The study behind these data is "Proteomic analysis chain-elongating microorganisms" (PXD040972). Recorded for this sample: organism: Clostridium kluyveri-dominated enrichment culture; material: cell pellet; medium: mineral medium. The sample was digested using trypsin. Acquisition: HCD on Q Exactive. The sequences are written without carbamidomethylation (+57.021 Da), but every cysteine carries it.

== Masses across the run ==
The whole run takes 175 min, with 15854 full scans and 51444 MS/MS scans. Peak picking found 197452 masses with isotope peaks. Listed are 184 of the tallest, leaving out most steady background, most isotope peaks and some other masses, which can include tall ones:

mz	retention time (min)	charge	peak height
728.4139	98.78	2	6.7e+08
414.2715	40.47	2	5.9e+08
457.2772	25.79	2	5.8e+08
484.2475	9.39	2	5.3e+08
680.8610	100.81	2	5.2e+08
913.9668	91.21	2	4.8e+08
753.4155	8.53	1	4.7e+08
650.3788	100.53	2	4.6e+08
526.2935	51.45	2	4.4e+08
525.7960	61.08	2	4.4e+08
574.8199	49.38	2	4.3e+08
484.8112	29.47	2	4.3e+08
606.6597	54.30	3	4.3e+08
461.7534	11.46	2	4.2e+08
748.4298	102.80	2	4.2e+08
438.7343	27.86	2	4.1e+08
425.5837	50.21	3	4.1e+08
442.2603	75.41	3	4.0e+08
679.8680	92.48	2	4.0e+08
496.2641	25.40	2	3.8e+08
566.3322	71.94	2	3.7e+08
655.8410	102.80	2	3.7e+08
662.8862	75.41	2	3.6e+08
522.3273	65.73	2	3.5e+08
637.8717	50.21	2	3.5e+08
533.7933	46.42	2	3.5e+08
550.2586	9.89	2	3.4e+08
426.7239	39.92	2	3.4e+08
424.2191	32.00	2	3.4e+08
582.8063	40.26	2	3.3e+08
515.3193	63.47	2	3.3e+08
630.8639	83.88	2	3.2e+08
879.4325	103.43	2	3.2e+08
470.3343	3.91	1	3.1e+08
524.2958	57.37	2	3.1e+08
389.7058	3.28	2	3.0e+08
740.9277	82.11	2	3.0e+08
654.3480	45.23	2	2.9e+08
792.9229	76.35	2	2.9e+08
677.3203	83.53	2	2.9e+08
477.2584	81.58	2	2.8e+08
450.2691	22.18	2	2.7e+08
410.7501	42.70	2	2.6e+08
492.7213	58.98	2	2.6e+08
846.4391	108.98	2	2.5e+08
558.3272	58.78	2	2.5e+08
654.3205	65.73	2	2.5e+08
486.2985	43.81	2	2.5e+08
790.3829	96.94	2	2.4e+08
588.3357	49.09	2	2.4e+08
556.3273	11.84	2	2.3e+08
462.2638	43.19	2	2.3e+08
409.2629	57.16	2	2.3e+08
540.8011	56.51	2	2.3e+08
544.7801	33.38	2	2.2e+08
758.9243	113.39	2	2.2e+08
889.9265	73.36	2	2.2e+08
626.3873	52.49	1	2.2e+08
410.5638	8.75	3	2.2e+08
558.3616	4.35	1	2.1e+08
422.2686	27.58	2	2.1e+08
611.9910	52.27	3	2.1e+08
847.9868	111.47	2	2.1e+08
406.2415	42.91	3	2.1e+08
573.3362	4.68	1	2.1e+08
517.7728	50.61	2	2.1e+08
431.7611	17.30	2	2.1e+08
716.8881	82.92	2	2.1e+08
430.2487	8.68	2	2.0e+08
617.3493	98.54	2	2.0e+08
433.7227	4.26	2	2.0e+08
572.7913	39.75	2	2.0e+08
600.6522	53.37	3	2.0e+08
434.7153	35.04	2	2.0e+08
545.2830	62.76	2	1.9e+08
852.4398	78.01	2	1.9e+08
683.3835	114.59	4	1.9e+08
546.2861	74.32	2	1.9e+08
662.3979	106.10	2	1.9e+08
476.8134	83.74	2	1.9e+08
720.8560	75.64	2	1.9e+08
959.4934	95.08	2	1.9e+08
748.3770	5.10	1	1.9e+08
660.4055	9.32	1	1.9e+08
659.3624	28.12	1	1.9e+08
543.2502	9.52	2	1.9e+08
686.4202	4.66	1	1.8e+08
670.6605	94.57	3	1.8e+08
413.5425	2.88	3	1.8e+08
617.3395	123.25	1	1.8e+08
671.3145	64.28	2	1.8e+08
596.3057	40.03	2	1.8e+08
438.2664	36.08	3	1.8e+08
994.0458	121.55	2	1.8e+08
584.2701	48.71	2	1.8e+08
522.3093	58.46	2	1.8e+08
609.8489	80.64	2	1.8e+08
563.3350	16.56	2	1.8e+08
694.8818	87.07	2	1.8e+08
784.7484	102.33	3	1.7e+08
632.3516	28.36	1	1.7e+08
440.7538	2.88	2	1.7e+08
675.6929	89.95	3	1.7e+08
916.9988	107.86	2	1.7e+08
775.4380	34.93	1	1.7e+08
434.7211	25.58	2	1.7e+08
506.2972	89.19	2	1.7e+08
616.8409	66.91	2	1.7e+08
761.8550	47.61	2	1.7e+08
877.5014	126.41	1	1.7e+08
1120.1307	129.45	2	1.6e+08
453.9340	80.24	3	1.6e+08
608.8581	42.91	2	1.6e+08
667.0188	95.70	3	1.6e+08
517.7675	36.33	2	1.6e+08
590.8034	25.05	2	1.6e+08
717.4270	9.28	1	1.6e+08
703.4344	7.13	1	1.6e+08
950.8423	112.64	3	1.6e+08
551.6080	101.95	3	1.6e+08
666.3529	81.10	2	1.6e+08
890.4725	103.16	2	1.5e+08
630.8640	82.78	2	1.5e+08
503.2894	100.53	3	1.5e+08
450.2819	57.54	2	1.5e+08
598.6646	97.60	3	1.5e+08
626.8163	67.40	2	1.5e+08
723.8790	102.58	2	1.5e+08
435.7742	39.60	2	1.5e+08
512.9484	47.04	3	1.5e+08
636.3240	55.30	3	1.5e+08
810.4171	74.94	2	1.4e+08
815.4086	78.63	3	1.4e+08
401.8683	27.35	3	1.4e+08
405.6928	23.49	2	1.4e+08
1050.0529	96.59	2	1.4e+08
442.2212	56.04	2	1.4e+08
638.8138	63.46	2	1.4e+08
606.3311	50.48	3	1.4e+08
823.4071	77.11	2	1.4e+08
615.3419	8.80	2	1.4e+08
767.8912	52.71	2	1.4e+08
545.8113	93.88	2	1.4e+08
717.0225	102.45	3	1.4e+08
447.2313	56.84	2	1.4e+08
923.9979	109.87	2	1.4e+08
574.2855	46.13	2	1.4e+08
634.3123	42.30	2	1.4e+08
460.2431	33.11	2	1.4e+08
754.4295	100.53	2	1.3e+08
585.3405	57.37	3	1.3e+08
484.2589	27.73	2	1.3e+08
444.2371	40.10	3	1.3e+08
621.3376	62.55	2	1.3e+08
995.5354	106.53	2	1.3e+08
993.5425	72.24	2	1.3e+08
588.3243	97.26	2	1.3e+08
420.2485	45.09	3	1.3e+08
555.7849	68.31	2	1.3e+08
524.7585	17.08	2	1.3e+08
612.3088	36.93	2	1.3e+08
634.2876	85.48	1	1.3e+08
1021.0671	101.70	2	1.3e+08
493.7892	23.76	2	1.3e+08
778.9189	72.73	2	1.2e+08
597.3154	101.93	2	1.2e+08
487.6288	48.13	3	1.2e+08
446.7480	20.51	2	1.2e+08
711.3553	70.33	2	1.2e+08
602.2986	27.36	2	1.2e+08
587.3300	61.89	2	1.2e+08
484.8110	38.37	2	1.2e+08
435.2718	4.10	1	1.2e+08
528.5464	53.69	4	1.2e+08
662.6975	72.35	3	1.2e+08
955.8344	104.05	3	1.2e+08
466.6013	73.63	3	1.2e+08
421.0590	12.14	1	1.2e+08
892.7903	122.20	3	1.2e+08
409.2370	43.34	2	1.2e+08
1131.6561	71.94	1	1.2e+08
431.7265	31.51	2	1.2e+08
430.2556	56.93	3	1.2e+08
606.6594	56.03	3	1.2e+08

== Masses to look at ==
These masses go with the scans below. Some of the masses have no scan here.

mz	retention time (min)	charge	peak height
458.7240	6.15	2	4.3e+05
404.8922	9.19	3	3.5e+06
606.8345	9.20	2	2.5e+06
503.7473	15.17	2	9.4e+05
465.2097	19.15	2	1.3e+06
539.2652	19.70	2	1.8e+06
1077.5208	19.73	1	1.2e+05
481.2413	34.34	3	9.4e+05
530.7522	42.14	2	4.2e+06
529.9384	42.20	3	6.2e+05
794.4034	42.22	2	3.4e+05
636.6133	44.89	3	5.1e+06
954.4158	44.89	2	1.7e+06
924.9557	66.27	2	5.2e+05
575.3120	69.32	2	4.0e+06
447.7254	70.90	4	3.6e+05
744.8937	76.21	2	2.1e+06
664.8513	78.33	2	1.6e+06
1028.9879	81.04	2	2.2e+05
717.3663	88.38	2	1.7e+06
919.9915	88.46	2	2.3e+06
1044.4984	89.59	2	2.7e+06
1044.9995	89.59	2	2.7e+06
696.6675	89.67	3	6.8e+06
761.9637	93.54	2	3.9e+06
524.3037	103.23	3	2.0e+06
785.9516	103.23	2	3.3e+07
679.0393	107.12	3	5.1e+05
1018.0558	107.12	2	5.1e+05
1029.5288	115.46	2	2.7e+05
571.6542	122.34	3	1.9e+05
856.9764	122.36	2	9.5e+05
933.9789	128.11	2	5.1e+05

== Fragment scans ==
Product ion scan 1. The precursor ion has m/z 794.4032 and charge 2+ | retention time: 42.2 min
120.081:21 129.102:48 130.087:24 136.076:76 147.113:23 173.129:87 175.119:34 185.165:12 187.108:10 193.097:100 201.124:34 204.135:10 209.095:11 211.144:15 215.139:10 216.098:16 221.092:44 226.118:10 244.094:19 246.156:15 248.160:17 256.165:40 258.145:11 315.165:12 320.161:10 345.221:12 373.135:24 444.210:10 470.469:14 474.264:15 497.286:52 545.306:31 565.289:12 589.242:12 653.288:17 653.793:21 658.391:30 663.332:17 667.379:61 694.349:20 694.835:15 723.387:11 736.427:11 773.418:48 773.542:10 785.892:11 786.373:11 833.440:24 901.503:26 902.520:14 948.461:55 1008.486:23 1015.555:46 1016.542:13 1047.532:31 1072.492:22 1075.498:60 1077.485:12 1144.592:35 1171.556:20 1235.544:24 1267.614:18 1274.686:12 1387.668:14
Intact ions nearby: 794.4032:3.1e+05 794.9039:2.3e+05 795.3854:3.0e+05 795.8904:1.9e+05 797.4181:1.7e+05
Fragment ions:
| m/z | ion |
|---|---|
| 175.119 | y1 |
| 246.156 | y2 |
| 345.221 | y3 |
| 474.264 | y4 |
| 545.306 | y5 |
| 658.391 | y6 |
| 773.418 | y7 |
| 901.503 | y8 |
| 1015.555 | y9 |
| 1144.592 | y10 |
| 1387.668 | y12 |
| 694.349 | y12++ |
| 201.124 | b2 |
| 315.165 | b3 |
| 444.210 | b4 |
| 173.129 | a2 |
| 785.892 | p-NH3++ |
| 373.135 | int NEE |
Peptide call: SLNEENKDLAEVAR, probability 99%

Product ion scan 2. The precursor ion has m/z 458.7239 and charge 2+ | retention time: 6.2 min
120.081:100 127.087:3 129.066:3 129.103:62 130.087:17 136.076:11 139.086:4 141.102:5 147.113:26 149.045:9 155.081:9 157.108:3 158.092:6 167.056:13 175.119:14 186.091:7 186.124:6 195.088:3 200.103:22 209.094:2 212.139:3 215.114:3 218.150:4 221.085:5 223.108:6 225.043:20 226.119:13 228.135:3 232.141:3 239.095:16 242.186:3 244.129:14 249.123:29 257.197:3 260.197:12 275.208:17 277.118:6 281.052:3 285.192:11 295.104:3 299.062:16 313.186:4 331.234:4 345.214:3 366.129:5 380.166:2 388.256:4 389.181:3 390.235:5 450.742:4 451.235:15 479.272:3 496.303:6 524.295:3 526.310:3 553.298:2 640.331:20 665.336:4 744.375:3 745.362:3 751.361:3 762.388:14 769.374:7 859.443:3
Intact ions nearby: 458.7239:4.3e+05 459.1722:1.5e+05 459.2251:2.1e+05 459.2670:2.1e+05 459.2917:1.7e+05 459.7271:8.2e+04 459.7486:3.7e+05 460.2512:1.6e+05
Fragment ions:
| m/z | ion |
|---|---|
| 147.113 | y1 |
| 275.208 | y2 |
| 390.235 | y3 |
| 553.298 | y4 |
| 640.331 | y5 |
| 769.374 | y6 |
| 277.118 | b2 |
| 129.103 | y1-H2O |
| 130.087 | y1-NH3 |
| 257.197 | y2-H2O |
| 751.361 | y6-H2O |
| 249.123 | a2 |
| 366.129 | int SYD |
| 120.081 | Imm-F |
| 136.076 | Imm-Y |
Peptide call: FESYDKK, probability 99%

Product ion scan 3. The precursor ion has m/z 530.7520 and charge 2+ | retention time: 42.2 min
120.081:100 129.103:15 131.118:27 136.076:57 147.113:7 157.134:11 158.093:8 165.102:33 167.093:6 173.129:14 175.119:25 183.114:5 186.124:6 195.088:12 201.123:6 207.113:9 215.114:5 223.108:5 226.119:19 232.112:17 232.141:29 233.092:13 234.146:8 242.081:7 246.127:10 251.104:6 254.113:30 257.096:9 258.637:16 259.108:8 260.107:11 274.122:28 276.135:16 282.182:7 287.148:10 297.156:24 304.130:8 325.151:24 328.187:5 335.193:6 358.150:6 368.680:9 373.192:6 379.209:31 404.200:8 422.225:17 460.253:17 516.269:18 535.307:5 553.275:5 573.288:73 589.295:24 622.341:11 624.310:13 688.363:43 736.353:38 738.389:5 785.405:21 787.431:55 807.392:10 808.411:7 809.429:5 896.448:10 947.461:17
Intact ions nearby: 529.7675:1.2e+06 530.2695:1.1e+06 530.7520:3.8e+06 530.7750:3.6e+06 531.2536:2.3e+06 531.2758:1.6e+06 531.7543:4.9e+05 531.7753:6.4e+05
Fragment ions:
| m/z | ion |
|---|---|
| 175.119 | y1 |
| 232.141 | y2 |
| 379.209 | y3 |
| 516.269 | y4 |
| 573.288 | y5 |
| 287.148 | y5++ |
| 736.353 | y6 |
| 368.680 | y6++ |
| 807.392 | y7 |
| 404.200 | y7++ |
| 254.113 | b3 |
| 325.151 | b4 |
| 158.093 | y1-NH3 |
| 215.114 | y2-NH3 |
| 226.119 | a3 |
| 297.156 | a4 |
| 167.093 | int GH-CO |
| 195.088 | int GH |
| 358.150 | int YGH |
| 120.081 | Imm-F |
| 136.076 | Imm-Y |
Peptide call: [-17.0265]-QAAAYGHFGR, probability 99%
Another precursor seems to contribute: ICVVEVEGR (2+), giving b2 274.122, b3 373.192, y4 460.253, y5 589.295, y6 688.363, y7 787.431, y8 947.461

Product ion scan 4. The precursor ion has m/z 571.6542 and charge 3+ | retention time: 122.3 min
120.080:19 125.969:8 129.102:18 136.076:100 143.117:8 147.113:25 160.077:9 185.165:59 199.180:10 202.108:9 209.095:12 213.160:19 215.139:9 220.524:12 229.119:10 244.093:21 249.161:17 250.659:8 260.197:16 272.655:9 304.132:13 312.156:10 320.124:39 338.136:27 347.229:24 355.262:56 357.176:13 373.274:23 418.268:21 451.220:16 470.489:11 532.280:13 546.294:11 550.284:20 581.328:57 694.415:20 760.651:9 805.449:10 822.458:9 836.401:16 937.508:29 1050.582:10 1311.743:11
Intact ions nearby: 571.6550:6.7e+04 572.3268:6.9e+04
Fragment ions:
| m/z | ion |
|---|---|
| 147.113 | y1 |
| 260.197 | y2 |
| 347.229 | y3 |
| 418.268 | y4 |
| 581.328 | y5 |
| 694.415 | y6 |
| 822.458 | y7 |
| 937.508 | y8 |
| 1050.582 | y9 |
| 213.160 | b2 |
| 550.284 | b5 |
| 129.102 | y1-H2O |
| 805.449 | y7-NH3 |
| 532.280 | b5-H2O |
| 185.165 | a2 |
| 229.119 | int ID |
| 244.093 | int DQ |
| 320.124 | int SSY-H2O |
| 338.136 | int SSY |
| 357.176 | int IDQ |
| 451.220 | int ISSY |
| 136.076 | Imm-Y |
Peptide call: VISSYIIDQIYASLK, probability 99%

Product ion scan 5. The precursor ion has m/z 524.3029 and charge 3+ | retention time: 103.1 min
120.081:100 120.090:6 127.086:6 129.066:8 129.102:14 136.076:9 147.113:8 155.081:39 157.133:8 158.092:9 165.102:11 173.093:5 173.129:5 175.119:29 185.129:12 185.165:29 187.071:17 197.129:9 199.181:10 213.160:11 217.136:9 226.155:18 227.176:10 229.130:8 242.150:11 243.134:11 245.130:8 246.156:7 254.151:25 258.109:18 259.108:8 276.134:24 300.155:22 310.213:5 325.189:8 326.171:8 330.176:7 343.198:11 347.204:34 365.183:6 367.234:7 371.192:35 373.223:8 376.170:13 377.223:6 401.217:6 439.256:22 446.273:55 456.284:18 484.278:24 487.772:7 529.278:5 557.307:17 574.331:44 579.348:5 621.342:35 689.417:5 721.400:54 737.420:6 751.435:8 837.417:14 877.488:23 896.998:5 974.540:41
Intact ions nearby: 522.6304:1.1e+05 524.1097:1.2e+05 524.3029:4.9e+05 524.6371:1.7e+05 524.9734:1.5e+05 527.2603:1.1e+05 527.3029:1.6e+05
Fragment ions:
| m/z | ion |
|---|---|
| 175.119 | y1 |
| 246.156 | y2 |
| 347.204 | y3 |
| 446.273 | y4 |
| 574.331 | y5 |
| 721.400 | y6 |
| 877.488 | y8 |
| 974.540 | y9 |
| 487.772 | y9++ |
| 185.129 | b2 |
| 242.150 | b3 |
| 371.192 | b4 |
| 484.278 | b5 |
| 751.435 | b8 |
| 158.092 | y1-NH3 |
| 229.130 | y2-NH3 |
| 330.176 | y3-NH3 |
| 165.102 | y3-H2O++ |
| 557.307 | y5-NH3 |
| 579.348 | b6-H2O |
| 157.133 | a2 |
| 343.198 | a4 |
| 456.284 | a5 |
| 127.086 | int PG-CO |
| 129.066 | int AG |
| 155.081 | int PG |
| 173.093 | int TA |
| 187.071 | int GE |
| 199.181 | int LL-CO |
| 227.176 | int LL |
| 243.134 | int EL |
| 254.151 | int PGV |
| 258.109 | int AGE |
| 276.134 | int FQ |
| 300.155 | int GEL |
| 367.234 | int LPGV |
| 401.217 | int PGVF |
| 529.278 | int PGVFQ |
| 120.081 | Imm-F |
Peptide call: IAGELLPGVFQVTAR, probability 99%

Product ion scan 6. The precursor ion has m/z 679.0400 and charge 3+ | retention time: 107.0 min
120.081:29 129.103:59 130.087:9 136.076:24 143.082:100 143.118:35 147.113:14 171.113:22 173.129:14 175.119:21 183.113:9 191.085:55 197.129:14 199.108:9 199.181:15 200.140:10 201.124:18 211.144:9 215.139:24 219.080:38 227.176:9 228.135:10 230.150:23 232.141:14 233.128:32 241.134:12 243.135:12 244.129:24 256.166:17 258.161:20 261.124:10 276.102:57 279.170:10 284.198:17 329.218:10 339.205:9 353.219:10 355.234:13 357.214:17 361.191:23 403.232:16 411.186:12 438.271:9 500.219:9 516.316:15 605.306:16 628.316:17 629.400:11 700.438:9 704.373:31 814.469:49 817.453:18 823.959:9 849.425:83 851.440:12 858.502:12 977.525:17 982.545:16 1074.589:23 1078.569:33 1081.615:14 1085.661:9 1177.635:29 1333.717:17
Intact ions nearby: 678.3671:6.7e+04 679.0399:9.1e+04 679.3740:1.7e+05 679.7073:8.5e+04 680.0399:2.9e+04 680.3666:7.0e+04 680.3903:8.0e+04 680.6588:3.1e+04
Fragment ions:
| m/z | ion |
|---|---|
| 175.119 | y1 |
| 232.141 | y2 |
| 605.306 | y5 |
| 849.425 | y7 |
| 977.525 | y8 |
| 1078.569 | y9 |
| 1177.635 | y10 |
| 1333.717 | y12 |
| 219.080 | b2 |
| 276.102 | b3 |
| 191.085 | a2 |
| 256.166 | int VGV |
| 284.198 | int GIL |
| 329.218 | int VTK |
| 355.234 | int VGVV |
| 357.214 | int TVGV |
| 120.081 | Imm-F |
Peptide call: SMGILTVGVVTKPFPFEGR, probability 99%

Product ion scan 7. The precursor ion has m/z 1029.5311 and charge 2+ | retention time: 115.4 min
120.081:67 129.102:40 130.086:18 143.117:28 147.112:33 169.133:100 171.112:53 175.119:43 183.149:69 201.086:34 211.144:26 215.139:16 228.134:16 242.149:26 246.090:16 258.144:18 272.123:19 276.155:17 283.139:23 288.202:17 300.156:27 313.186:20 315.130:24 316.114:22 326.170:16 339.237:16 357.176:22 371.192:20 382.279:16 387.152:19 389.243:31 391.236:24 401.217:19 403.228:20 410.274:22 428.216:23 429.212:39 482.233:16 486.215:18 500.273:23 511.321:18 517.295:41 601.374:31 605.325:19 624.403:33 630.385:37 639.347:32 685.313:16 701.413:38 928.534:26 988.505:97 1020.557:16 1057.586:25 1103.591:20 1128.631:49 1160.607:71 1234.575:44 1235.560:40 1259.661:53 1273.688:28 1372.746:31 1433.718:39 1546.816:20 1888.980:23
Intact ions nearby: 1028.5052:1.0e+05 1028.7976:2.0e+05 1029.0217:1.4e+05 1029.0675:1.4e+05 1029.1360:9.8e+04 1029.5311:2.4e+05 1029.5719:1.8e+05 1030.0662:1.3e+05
Fragment ions:
| m/z | ion |
|---|---|
| 147.112 | y1 |
| 276.155 | y2 |
| 389.243 | y3 |
| 517.295 | y4 |
| 630.385 | y5 |
| 701.413 | y6 |
| 928.534 | y8 |
| 1057.586 | y9 |
| 1128.631 | y10 |
| 1259.661 | y11 |
| 1372.746 | y12 |
| 171.112 | b2 |
| 300.156 | b3 |
| 371.192 | b4 |
| 486.215 | b5 |
| 685.313 | b7 |
| 129.102 | y1-H2O |
| 130.086 | y1-NH3 |
| 258.144 | y2-H2O |
| 500.273 | y4-NH3 |
| 143.117 | a2 |
| 272.123 | int AEA |
| 313.186 | int AQL |
| 315.130 | int DAQ |
| 316.114 | int EAD |
| 357.176 | int ENI |
| 387.152 | int AEAD |
| 428.216 | int DAQL |
Peptide call: VAEADAQLMAENIALQLEK at M+1, probability 99%

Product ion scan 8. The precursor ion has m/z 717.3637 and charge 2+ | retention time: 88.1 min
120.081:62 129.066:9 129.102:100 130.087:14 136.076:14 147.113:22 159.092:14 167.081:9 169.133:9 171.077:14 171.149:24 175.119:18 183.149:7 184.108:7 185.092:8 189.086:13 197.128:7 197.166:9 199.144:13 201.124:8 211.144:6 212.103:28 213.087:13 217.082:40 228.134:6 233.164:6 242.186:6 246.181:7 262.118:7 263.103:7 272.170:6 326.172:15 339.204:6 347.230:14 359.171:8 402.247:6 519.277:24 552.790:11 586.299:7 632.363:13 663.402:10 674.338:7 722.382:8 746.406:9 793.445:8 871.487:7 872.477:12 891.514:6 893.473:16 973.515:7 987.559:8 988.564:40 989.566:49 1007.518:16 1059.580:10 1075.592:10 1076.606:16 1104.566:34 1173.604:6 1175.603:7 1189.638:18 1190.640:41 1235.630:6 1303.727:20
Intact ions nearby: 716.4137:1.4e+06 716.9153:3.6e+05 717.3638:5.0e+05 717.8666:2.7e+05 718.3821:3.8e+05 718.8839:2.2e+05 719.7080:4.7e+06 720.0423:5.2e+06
Fragment ions:
| m/z | ion |
|---|---|
| 147.113 | y1 |
| 246.181 | y2 |
| 347.230 | y3 |
| 519.277 | y5 |
| 632.363 | y6 |
| 746.406 | y7 |
| 893.473 | y8 |
| 1007.518 | y9 |
| 1104.566 | y10 |
| 552.790 | y10++ |
| 217.082 | b2 |
| 129.102 | y1-H2O |
| 130.087 | y1-NH3 |
| 189.086 | a2 |
| 326.172 | int DLP |
| 359.171 | int PNF |
| 586.299 | int PNFNI |
| 120.081 | Imm-F |
Peptide call: TDLPNFNIGDTVK, probability 90%

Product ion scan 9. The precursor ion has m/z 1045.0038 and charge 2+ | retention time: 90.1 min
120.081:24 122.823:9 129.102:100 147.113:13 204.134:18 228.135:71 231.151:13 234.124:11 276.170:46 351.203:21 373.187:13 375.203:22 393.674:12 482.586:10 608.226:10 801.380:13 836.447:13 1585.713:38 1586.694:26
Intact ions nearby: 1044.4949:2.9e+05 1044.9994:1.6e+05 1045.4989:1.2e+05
Fragment ions:
| m/z | ion |
|---|---|
| 147.113 | y1 |
| 204.134 | y2 |
| 351.203 | y3 |
| 801.380 | y7 |
| 1585.713 | y14 |
| 228.135 | b2 |
| 375.203 | b3 |
| 129.102 | y1-H2O |
| 276.170 | int FK |
| 120.081 | Imm-F |
Peptide call: INFKPSEDELNSAYEFGK at M+1, probability 90%

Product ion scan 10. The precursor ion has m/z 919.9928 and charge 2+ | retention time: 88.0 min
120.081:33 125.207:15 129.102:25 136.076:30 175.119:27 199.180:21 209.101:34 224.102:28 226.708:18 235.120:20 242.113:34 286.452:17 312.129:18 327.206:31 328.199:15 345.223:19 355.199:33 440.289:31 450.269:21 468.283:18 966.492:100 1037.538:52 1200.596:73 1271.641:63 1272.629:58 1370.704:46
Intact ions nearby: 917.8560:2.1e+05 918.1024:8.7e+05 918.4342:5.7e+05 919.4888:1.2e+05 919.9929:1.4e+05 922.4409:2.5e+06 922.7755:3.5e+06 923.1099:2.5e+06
Fragment ions:
| m/z | ion |
|---|---|
| 175.119 | y1 |
| 345.223 | y3 |
| 966.492 | y8 |
| 1037.538 | y9 |
| 1200.596 | y10 |
| 1271.641 | y11 |
| 1370.704 | y12 |
| 242.113 | b3 |
| 355.199 | b4 |
| 468.283 | b5 |
| 328.199 | y3-NH3 |
| 224.102 | b3-H2O |
| 450.269 | b5-H2O |
| 327.206 | a4 |
| 440.289 | a5 |
| 136.076 | Imm-Y |
Peptide call: GPSLIVAYAPCINHGLR at M+1, probability 99%

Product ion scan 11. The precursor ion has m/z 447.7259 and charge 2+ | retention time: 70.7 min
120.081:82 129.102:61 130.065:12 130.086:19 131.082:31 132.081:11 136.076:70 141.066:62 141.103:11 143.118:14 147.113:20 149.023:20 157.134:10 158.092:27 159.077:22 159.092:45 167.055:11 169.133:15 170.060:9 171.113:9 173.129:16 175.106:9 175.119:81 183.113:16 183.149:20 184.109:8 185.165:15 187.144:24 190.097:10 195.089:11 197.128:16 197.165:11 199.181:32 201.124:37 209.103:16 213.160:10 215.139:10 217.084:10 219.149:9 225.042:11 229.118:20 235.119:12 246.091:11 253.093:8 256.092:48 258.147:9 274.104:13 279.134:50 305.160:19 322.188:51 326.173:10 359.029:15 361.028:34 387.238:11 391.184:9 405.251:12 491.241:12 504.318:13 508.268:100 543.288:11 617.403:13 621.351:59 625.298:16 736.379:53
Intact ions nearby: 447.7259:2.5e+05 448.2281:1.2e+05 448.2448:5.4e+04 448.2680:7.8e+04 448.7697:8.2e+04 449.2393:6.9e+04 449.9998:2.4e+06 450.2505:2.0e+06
Fragment ions:
| m/z | ion |
|---|---|
| 175.119 | y1 |
| 322.188 | y2 |
| 508.268 | y3 |
| 621.351 | y4 |
| 736.379 | y5 |
| 159.077 | b2 |
| 274.104 | b3 |
| 158.092 | y1-NH3 |
| 305.160 | y2-NH3 |
| 491.241 | y3-NH3 |
| 141.066 | b2-H2O |
| 256.092 | b3-H2O |
| 131.082 | a2 |
| 201.124 | int DL-CO |
| 217.084 | int TD |
| 229.118 | int DL |
| 120.081 | Imm-F |
| 159.092 | Imm-W |
Peptide call: GTDLWFR, probability 90%

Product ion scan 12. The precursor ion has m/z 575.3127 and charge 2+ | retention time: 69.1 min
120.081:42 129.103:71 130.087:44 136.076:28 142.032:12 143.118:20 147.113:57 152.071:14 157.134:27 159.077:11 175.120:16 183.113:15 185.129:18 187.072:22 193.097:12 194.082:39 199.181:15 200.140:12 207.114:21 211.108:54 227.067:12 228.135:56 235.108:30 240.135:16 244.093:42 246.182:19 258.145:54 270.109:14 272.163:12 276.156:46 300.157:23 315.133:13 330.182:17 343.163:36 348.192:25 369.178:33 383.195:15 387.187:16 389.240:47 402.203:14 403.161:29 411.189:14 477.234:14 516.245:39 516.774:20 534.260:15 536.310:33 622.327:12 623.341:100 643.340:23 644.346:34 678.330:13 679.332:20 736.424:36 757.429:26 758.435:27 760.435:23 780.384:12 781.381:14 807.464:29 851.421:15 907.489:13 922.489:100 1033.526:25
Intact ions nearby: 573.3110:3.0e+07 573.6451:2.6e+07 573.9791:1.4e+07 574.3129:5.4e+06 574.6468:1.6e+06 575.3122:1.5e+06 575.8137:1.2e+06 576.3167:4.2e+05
Fragment ions:
| m/z | ion |
|---|---|
| 147.113 | y1 |
| 276.156 | y2 |
| 389.240 | y3 |
| 536.310 | y4 |
| 623.341 | y5 |
| 736.424 | y6 |
| 807.464 | y7 |
| 922.489 | y8 |
| 228.135 | b2 |
| 343.163 | b3 |
| 129.103 | y1-H2O |
| 130.087 | y1-NH3 |
| 258.145 | y2-H2O |
| 1033.526 | y9-NH3 |
| 516.774 | y9-H2O++ |
| 211.108 | b2-NH3 |
| 200.140 | a2 |
| 157.134 | int AI-CO |
| 159.077 | int DA-CO |
| 185.129 | int AI |
| 187.072 | int DA |
| 207.114 | int SF-CO |
| 235.108 | int SF |
| 244.093 | int QD |
| 272.163 | int AIS |
| 300.157 | int DAI |
| 330.182 | int ISF-H2O |
| 348.192 | int ISF |
| 387.187 | int DAIS |
| 477.234 | int SFIE |
| 120.081 | Imm-F |
Peptide call: VQDAISFIEK, probability 99%

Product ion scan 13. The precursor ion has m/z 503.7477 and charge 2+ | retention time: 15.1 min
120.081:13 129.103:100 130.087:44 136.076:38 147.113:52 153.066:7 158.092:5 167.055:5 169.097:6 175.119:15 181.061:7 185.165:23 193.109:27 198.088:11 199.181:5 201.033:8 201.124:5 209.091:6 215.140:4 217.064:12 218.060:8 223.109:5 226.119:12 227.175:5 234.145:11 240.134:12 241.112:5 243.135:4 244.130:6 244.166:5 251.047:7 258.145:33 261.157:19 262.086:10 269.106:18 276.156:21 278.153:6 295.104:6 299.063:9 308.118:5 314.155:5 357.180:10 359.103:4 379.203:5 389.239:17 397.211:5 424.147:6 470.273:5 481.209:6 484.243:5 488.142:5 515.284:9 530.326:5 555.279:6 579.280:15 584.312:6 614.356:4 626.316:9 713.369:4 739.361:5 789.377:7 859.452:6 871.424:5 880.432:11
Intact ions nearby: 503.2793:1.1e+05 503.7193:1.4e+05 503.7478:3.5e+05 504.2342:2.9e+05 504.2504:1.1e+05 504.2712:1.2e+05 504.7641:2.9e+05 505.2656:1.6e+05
Fragment ions:
| m/z | ion |
|---|---|
| 147.113 | y1 |
| 276.156 | y2 |
| 389.239 | y3 |
| 859.452 | y7 |
| 262.086 | b2 |
| 129.103 | y1-H2O |
| 130.087 | y1-NH3 |
| 258.145 | y2-H2O |
| 198.088 | b2-CH4SO |
| 359.103 | b3-NH3 |
| 488.142 | b4-NH3 |
| 357.180 | int NEL |
Peptide call: M[+15.9949]NNELIEK, probability 99%

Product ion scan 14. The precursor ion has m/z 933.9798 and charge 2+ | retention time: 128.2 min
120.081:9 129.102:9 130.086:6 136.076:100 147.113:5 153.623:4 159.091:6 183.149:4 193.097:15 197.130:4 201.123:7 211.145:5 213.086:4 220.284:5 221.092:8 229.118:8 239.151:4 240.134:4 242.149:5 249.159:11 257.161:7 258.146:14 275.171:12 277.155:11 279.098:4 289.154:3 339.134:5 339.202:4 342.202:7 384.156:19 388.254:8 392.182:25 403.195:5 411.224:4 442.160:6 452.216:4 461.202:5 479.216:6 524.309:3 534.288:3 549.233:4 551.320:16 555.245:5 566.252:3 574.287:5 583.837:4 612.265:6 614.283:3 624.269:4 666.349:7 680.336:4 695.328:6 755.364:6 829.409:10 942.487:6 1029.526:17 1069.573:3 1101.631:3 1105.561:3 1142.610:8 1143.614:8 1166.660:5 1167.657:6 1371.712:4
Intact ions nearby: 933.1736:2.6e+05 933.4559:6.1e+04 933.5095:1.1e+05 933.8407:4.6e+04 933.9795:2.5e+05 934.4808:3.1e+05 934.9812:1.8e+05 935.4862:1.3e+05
Fragment ions:
| m/z | ion |
|---|---|
| 147.113 | y1 |
| 275.171 | y2 |
| 388.254 | y3 |
| 551.320 | y4 |
| 666.349 | y5 |
| 829.409 | y6 |
| 942.487 | y7 |
| 1029.526 | y8 |
| 1142.610 | y9 |
| 221.092 | b2 |
| 384.156 | b3 |
| 612.265 | b5 |
| 129.102 | y1-H2O |
| 130.086 | y1-NH3 |
| 257.161 | y2-H2O |
| 258.146 | y2-NH3 |
| 534.288 | y4-NH3 |
| 193.097 | a2 |
| 201.123 | int LS |
| 229.118 | int LD |
| 242.149 | int IQ |
| 249.159 | int YL-CO |
| 277.155 | int YL |
| 279.098 | int YD |
| 342.202 | int LDL |
| 392.182 | int YLD |
| 442.160 | int YDY |
| 479.216 | int SLYD |
| 555.245 | int YYLD |
| 136.076 | Imm-Y |
| 1143.614 | y9 isotope |
Peptide call: GYYLDLLSLYDYIQK, probability 99%

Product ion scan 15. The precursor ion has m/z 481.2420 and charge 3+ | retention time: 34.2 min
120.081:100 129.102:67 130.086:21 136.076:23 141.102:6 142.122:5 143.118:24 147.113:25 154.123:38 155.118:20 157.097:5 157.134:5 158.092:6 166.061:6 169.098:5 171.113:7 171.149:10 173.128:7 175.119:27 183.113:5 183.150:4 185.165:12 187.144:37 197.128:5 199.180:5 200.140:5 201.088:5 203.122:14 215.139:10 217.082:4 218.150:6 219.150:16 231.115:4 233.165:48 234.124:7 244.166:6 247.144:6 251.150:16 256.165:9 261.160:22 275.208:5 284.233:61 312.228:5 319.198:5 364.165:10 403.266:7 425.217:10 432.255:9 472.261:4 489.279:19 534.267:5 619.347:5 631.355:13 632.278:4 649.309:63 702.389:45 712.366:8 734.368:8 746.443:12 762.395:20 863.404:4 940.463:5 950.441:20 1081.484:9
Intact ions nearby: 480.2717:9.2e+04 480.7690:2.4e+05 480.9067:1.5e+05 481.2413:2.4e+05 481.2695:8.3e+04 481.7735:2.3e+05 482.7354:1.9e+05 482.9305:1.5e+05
Fragment ions:
| m/z | ion |
|---|---|
| 147.113 | y1 |
| 275.208 | y2 |
| 403.266 | y4 |
| 619.347 | y6 |
| 734.368 | y7 |
| 863.404 | y8 |
| 950.441 | y9 |
| 1081.484 | y10 |
| 261.160 | b2 |
| 129.102 | y1-H2O |
| 130.086 | y1-NH3 |
| 233.165 | a2 |
| 120.081 | Imm-F |
Peptide call: IFVMSEDSEGAKK at M+1, probability 99%

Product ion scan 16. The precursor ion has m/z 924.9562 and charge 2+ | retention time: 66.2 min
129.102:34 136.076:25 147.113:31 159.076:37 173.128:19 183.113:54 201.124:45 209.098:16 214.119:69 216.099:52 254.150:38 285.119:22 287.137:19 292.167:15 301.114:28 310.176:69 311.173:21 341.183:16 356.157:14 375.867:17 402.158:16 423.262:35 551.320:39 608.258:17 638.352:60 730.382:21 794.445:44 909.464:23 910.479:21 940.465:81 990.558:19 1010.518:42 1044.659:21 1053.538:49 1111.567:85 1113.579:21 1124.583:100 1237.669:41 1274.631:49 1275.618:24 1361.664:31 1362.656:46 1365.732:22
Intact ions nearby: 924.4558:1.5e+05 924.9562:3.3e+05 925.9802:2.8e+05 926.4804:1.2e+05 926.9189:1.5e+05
Fragment ions:
| m/z | ion |
|---|---|
| 147.113 | y1 |
| 310.176 | y2 |
| 423.262 | y3 |
| 551.320 | y5 |
| 638.352 | y6 |
| 794.445 | y8 |
| 909.464 | y9 |
| 1010.518 | y10 |
| 1111.567 | y11 |
| 1274.631 | y12 |
| 1361.664 | y13 |
| 201.124 | b2 |
| 129.102 | y1-H2O |
| 292.167 | y2-H2O |
| 183.113 | b2-H2O |
| 254.150 | b3-H2O |
| 341.183 | b4-H2O |
| 173.128 | a2 |
| 159.076 | int SA |
| 216.099 | int SQ |
| 287.137 | int ASQ |
| 136.076 | Imm-Y |
| 1362.656 | y13 isotope |
Peptide call: ISASQSYTTDGVSGAIYK at M+1, probability 99%

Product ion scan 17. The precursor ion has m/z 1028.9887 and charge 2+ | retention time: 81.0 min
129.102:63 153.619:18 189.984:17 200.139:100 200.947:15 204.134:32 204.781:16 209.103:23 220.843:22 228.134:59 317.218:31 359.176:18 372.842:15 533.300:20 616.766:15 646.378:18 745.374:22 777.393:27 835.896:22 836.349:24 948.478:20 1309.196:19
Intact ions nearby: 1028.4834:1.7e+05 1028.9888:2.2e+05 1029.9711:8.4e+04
Fragment ions:
| m/z | ion |
|---|---|
| 204.134 | y2 |
| 317.218 | y3 |
| 948.478 | y8 |
| 228.134 | b2 |
| 359.176 | b3 |
| 129.102 | y1-H2O |
| 745.374 | y7-NH3 |
| 200.139 | a2 |
Peptide call: NIMEKDDVYWQTSELGK at M+1, probability 90%

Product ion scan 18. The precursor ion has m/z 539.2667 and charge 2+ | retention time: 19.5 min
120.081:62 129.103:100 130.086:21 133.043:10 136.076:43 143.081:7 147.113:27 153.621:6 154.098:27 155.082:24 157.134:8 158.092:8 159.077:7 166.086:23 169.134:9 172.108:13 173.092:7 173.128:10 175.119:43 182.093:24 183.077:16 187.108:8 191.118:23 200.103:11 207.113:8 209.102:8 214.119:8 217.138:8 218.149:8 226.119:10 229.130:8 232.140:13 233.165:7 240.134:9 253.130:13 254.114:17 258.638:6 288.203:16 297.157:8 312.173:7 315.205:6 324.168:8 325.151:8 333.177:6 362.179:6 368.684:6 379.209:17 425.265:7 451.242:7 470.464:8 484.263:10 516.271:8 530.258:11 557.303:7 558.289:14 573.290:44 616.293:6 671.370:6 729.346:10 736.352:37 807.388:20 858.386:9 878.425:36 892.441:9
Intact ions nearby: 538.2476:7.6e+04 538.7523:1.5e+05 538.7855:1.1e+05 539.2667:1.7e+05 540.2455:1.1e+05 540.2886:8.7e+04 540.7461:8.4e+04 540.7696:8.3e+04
Relative to scan 3, this peptide measures about 17.03 Da heavier. The peaks in common include scan 3's y1, y2, y3, y4, y5, y6, y6++ and y7.
Fragment ions:
| m/z | ion |
|---|---|
| 175.119 | y1 |
| 232.140 | y2 |
| 379.209 | y3 |
| 516.271 | y4 |
| 573.290 | y5 |
| 736.352 | y6 |
| 368.684 | y6++ |
| 807.388 | y7 |
| 878.425 | y8 |
| 200.103 | b2 |
| 158.092 | y1-NH3 |
| 362.179 | y3-NH3 |
| 182.093 | b2-H2O |
| 183.077 | b2-NH3 |
| 253.130 | b3-H2O |
| 254.114 | b3-NH3 |
| 324.168 | b4-H2O |
| 325.151 | b4-NH3 |
| 172.108 | a2 |
| 530.258 | p-H2O++ |
| 143.081 | int AA |
| 214.119 | int AAA |
| 120.081 | Imm-F |
| 136.076 | Imm-Y |
Peptide call: QAAAYGHFGR, probability 99%

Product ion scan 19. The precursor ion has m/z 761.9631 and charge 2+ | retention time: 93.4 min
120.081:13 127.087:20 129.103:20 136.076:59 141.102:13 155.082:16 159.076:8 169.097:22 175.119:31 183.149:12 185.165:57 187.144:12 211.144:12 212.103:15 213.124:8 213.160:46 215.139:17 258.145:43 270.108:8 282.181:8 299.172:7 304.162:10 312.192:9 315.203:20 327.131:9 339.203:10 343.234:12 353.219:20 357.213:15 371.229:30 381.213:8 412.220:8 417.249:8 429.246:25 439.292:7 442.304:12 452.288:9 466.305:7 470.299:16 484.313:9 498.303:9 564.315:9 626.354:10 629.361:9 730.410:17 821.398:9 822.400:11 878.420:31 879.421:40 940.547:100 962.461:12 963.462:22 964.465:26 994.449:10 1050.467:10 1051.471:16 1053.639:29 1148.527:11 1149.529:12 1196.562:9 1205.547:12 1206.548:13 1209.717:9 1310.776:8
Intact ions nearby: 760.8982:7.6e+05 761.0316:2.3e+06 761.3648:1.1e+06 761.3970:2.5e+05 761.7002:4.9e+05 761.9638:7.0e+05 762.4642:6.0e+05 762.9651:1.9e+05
Fragment ions:
| m/z | ion |
|---|---|
| 315.203 | y3 |
| 429.246 | y4 |
| 629.361 | y6 |
| 730.410 | y7 |
| 940.547 | y9 |
| 1053.639 | y10 |
| 1209.717 | y12 |
| 1310.776 | y13 |
| 213.160 | b2 |
| 371.229 | b4 |
| 470.299 | b5 |
| 129.103 | y1-H2O |
| 412.220 | y4-NH3 |
| 353.219 | b4-H2O |
| 452.288 | b5-H2O |
| 185.165 | a2 |
| 343.234 | a4 |
| 442.304 | a5 |
| 258.145 | int TGV |
| 312.192 | int PIT |
| 626.354 | int PITSIN |
Peptide call: VLTGVLPITSINPAK, probability 99%

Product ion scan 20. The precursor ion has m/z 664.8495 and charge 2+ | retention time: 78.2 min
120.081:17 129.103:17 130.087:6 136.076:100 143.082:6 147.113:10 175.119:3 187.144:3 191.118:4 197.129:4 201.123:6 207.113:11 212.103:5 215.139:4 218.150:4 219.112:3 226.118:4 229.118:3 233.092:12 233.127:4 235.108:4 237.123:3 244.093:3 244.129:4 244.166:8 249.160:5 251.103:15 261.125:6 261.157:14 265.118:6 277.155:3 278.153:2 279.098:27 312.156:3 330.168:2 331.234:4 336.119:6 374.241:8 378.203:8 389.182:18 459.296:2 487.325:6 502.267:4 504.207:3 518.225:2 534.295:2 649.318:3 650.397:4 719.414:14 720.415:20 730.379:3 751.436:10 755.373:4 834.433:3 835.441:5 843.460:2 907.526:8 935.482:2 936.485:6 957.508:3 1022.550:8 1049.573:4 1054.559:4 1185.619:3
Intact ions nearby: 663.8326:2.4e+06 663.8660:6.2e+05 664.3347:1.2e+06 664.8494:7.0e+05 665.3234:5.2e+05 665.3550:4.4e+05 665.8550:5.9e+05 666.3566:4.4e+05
Fragment ions:
| m/z | ion |
|---|---|
| 147.113 | y1 |
| 261.157 | y2 |
| 374.241 | y3 |
| 487.325 | y4 |
| 751.436 | y6 |
| 907.526 | y8 |
| 1022.550 | y9 |
| 1185.619 | y10 |
| 143.082 | b2 |
| 129.103 | y1-H2O |
| 130.087 | y1-NH3 |
| 244.129 | y2-NH3 |
| 278.153 | a3 |
| 336.119 | int YDG |
| 378.203 | int TYL |
| 136.076 | Imm-Y |
Peptide call: AAYDGVTYLINK at M+1, probability 99%

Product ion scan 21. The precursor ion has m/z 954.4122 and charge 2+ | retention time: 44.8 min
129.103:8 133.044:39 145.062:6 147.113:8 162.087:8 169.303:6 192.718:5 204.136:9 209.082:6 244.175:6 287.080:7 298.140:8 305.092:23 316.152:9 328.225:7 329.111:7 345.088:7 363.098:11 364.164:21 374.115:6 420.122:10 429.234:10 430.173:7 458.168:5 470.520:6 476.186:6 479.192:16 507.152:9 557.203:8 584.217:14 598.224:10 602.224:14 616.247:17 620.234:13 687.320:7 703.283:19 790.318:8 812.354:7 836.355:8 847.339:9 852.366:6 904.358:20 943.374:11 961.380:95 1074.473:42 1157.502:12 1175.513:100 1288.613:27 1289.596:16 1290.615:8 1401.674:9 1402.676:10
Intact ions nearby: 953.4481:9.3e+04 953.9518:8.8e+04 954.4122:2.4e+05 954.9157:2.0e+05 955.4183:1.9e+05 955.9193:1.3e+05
Fragment ions:
| m/z | ion |
|---|---|
| 147.113 | y1 |
| 204.136 | y2 |
| 364.164 | y3 |
| 479.192 | y4 |
| 616.247 | y5 |
| 703.283 | y6 |
| 790.318 | y7 |
| 847.339 | y8 |
| 904.358 | y9 |
| 961.380 | y10 |
| 1074.473 | y11 |
| 1175.513 | y12 |
| 1288.613 | y13 |
| 1401.674 | y14 |
| 145.062 | b2 |
| 305.092 | b3 |
| 420.122 | b4 |
| 507.152 | b5 |
| 620.234 | b6 |
| 129.103 | y1-H2O |
| 943.374 | y10-H2O |
| 1157.502 | y12-H2O |
| 287.080 | b3-H2O |
| 602.224 | b6-H2O |
| 298.140 | int DSL-H2O |
| 316.152 | int DSL |
| 328.225 | int LIT |
| 345.088 | int CDS-H2O |
| 363.098 | int CDS |
| 429.234 | int DSLI |
| 133.044 | Imm-C(cam) |
| 1402.676 | y14 isotope |
Peptide call: SGCDSLITLGGGSSHDCGK, probability 99%

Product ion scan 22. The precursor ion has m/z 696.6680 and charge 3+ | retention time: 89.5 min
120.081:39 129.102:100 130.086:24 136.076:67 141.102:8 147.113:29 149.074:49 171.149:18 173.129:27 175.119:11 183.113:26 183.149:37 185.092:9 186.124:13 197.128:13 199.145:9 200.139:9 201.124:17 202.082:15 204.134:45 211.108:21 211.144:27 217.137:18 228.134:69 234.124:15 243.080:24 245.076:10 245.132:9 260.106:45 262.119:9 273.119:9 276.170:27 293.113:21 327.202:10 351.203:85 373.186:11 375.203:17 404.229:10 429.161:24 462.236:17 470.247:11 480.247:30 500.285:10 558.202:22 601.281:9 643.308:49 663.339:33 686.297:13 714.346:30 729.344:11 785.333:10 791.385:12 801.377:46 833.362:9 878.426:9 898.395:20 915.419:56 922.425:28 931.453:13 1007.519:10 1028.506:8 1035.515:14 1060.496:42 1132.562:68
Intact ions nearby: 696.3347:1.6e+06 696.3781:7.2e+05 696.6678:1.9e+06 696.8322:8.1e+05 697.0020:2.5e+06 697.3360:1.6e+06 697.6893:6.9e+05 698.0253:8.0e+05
Fragment ions:
| m/z | ion |
|---|---|
| 147.113 | y1 |
| 204.134 | y2 |
| 351.203 | y3 |
| 480.247 | y4 |
| 643.308 | y5 |
| 714.346 | y6 |
| 801.377 | y7 |
| 915.419 | y8 |
| 1028.506 | y9 |
| 228.134 | b2 |
| 375.203 | b3 |
| 931.453 | b8 |
| 1060.496 | b9 |
| 129.102 | y1-H2O |
| 130.086 | y1-NH3 |
| 186.124 | y2-H2O |
| 462.236 | y4-H2O |
| 898.395 | y8-NH3 |
| 922.425 | y16-NH3++ |
| 211.108 | b2-NH3 |
| 200.139 | a2 |
| 185.092 | int PS |
| 202.082 | int NS |
| 234.124 | int NF-CO |
| 245.076 | int ED |
| 262.119 | int NF |
| 273.119 | int NSA |
| 276.170 | int FK |
| 293.113 | int YE |
| 429.161 | int PSED |
| 558.202 | int PSEDE |
| 120.081 | Imm-F |
| 136.076 | Imm-Y |
Peptide call: INFKPSEDELNSAYEFGK, probability 99%

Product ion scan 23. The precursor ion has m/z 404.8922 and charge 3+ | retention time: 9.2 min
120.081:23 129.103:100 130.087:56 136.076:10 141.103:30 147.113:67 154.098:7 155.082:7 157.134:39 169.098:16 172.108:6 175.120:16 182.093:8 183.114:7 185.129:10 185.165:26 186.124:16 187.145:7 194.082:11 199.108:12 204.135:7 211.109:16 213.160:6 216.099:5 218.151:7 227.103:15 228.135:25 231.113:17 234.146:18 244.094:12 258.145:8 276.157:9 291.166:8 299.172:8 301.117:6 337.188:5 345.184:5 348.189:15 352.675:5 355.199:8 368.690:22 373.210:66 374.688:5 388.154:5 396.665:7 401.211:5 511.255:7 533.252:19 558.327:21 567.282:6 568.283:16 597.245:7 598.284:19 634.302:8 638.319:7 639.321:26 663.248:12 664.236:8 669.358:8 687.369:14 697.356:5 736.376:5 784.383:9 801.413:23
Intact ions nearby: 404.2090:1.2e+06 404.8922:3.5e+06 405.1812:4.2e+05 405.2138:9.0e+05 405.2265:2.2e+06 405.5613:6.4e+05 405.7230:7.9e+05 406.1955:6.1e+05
Fragment ions:
| m/z | ion |
|---|---|
| 147.113 | y1 |
| 276.157 | y2 |
| 373.210 | y3 |
| 558.327 | y5 |
| 687.369 | y6 |
| 801.413 | y7 |
| 401.211 | y7++ |
| 228.135 | b2 |
| 299.172 | b3 |
| 129.103 | y1-H2O |
| 130.087 | y1-NH3 |
| 258.145 | y2-H2O |
| 355.199 | y3-H2O |
| 669.358 | y6-H2O |
| 784.383 | y7-NH3 |
| 211.109 | b2-NH3 |
| 638.319 | b6-NH3 |
| 301.117 | int NEG |
Peptide call: VQALNEGKPEK, probability 99%

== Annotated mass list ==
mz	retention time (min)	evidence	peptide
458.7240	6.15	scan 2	FESYDKK
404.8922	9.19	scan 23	VQALNEGKPEK
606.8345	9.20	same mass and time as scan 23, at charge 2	VQALNEGKPEK
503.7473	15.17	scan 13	M[+15.9949]NNELIEK
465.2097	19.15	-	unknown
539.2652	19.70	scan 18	QAAAYGHFGR
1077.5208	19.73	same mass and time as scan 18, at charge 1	QAAAYGHFGR
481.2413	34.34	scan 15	IFVMSEDSEGAKK at M+1
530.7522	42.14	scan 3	[-17.0265]-QAAAYGHFGR
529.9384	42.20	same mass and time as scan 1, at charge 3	SLNEENKDLAEVAR
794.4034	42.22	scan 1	SLNEENKDLAEVAR
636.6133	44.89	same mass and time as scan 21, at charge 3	SGCDSLITLGGGSSHDCGK
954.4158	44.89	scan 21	SGCDSLITLGGGSSHDCGK
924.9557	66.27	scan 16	ISASQSYTTDGVSGAIYK at M+1
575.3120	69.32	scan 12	VQDAISFIEK
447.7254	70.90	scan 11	GTDLWFR
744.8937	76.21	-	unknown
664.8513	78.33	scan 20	AAYDGVTYLINK at M+1
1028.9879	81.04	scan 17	NIMEKDDVYWQTSELGK at M+1
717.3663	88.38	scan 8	TDLPNFNIGDTVK
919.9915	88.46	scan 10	GPSLIVAYAPCINHGLR at M+1
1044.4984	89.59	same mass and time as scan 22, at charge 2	INFKPSEDELNSAYEFGK
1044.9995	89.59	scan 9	INFKPSEDELNSAYEFGK at M+1
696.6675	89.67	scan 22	INFKPSEDELNSAYEFGK
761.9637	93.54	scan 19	VLTGVLPITSINPAK
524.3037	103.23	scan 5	IAGELLPGVFQVTAR
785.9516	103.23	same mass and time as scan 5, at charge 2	IAGELLPGVFQVTAR
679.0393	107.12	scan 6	SMGILTVGVVTKPFPFEGR
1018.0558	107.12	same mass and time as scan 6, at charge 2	SMGILTVGVVTKPFPFEGR
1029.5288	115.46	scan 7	VAEADAQLMAENIALQLEK at M+1
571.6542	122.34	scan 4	VISSYIIDQIYASLK
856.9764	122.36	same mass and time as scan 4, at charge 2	VISSYIIDQIYASLK
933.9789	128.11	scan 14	GYYLDLLSLYDYIQK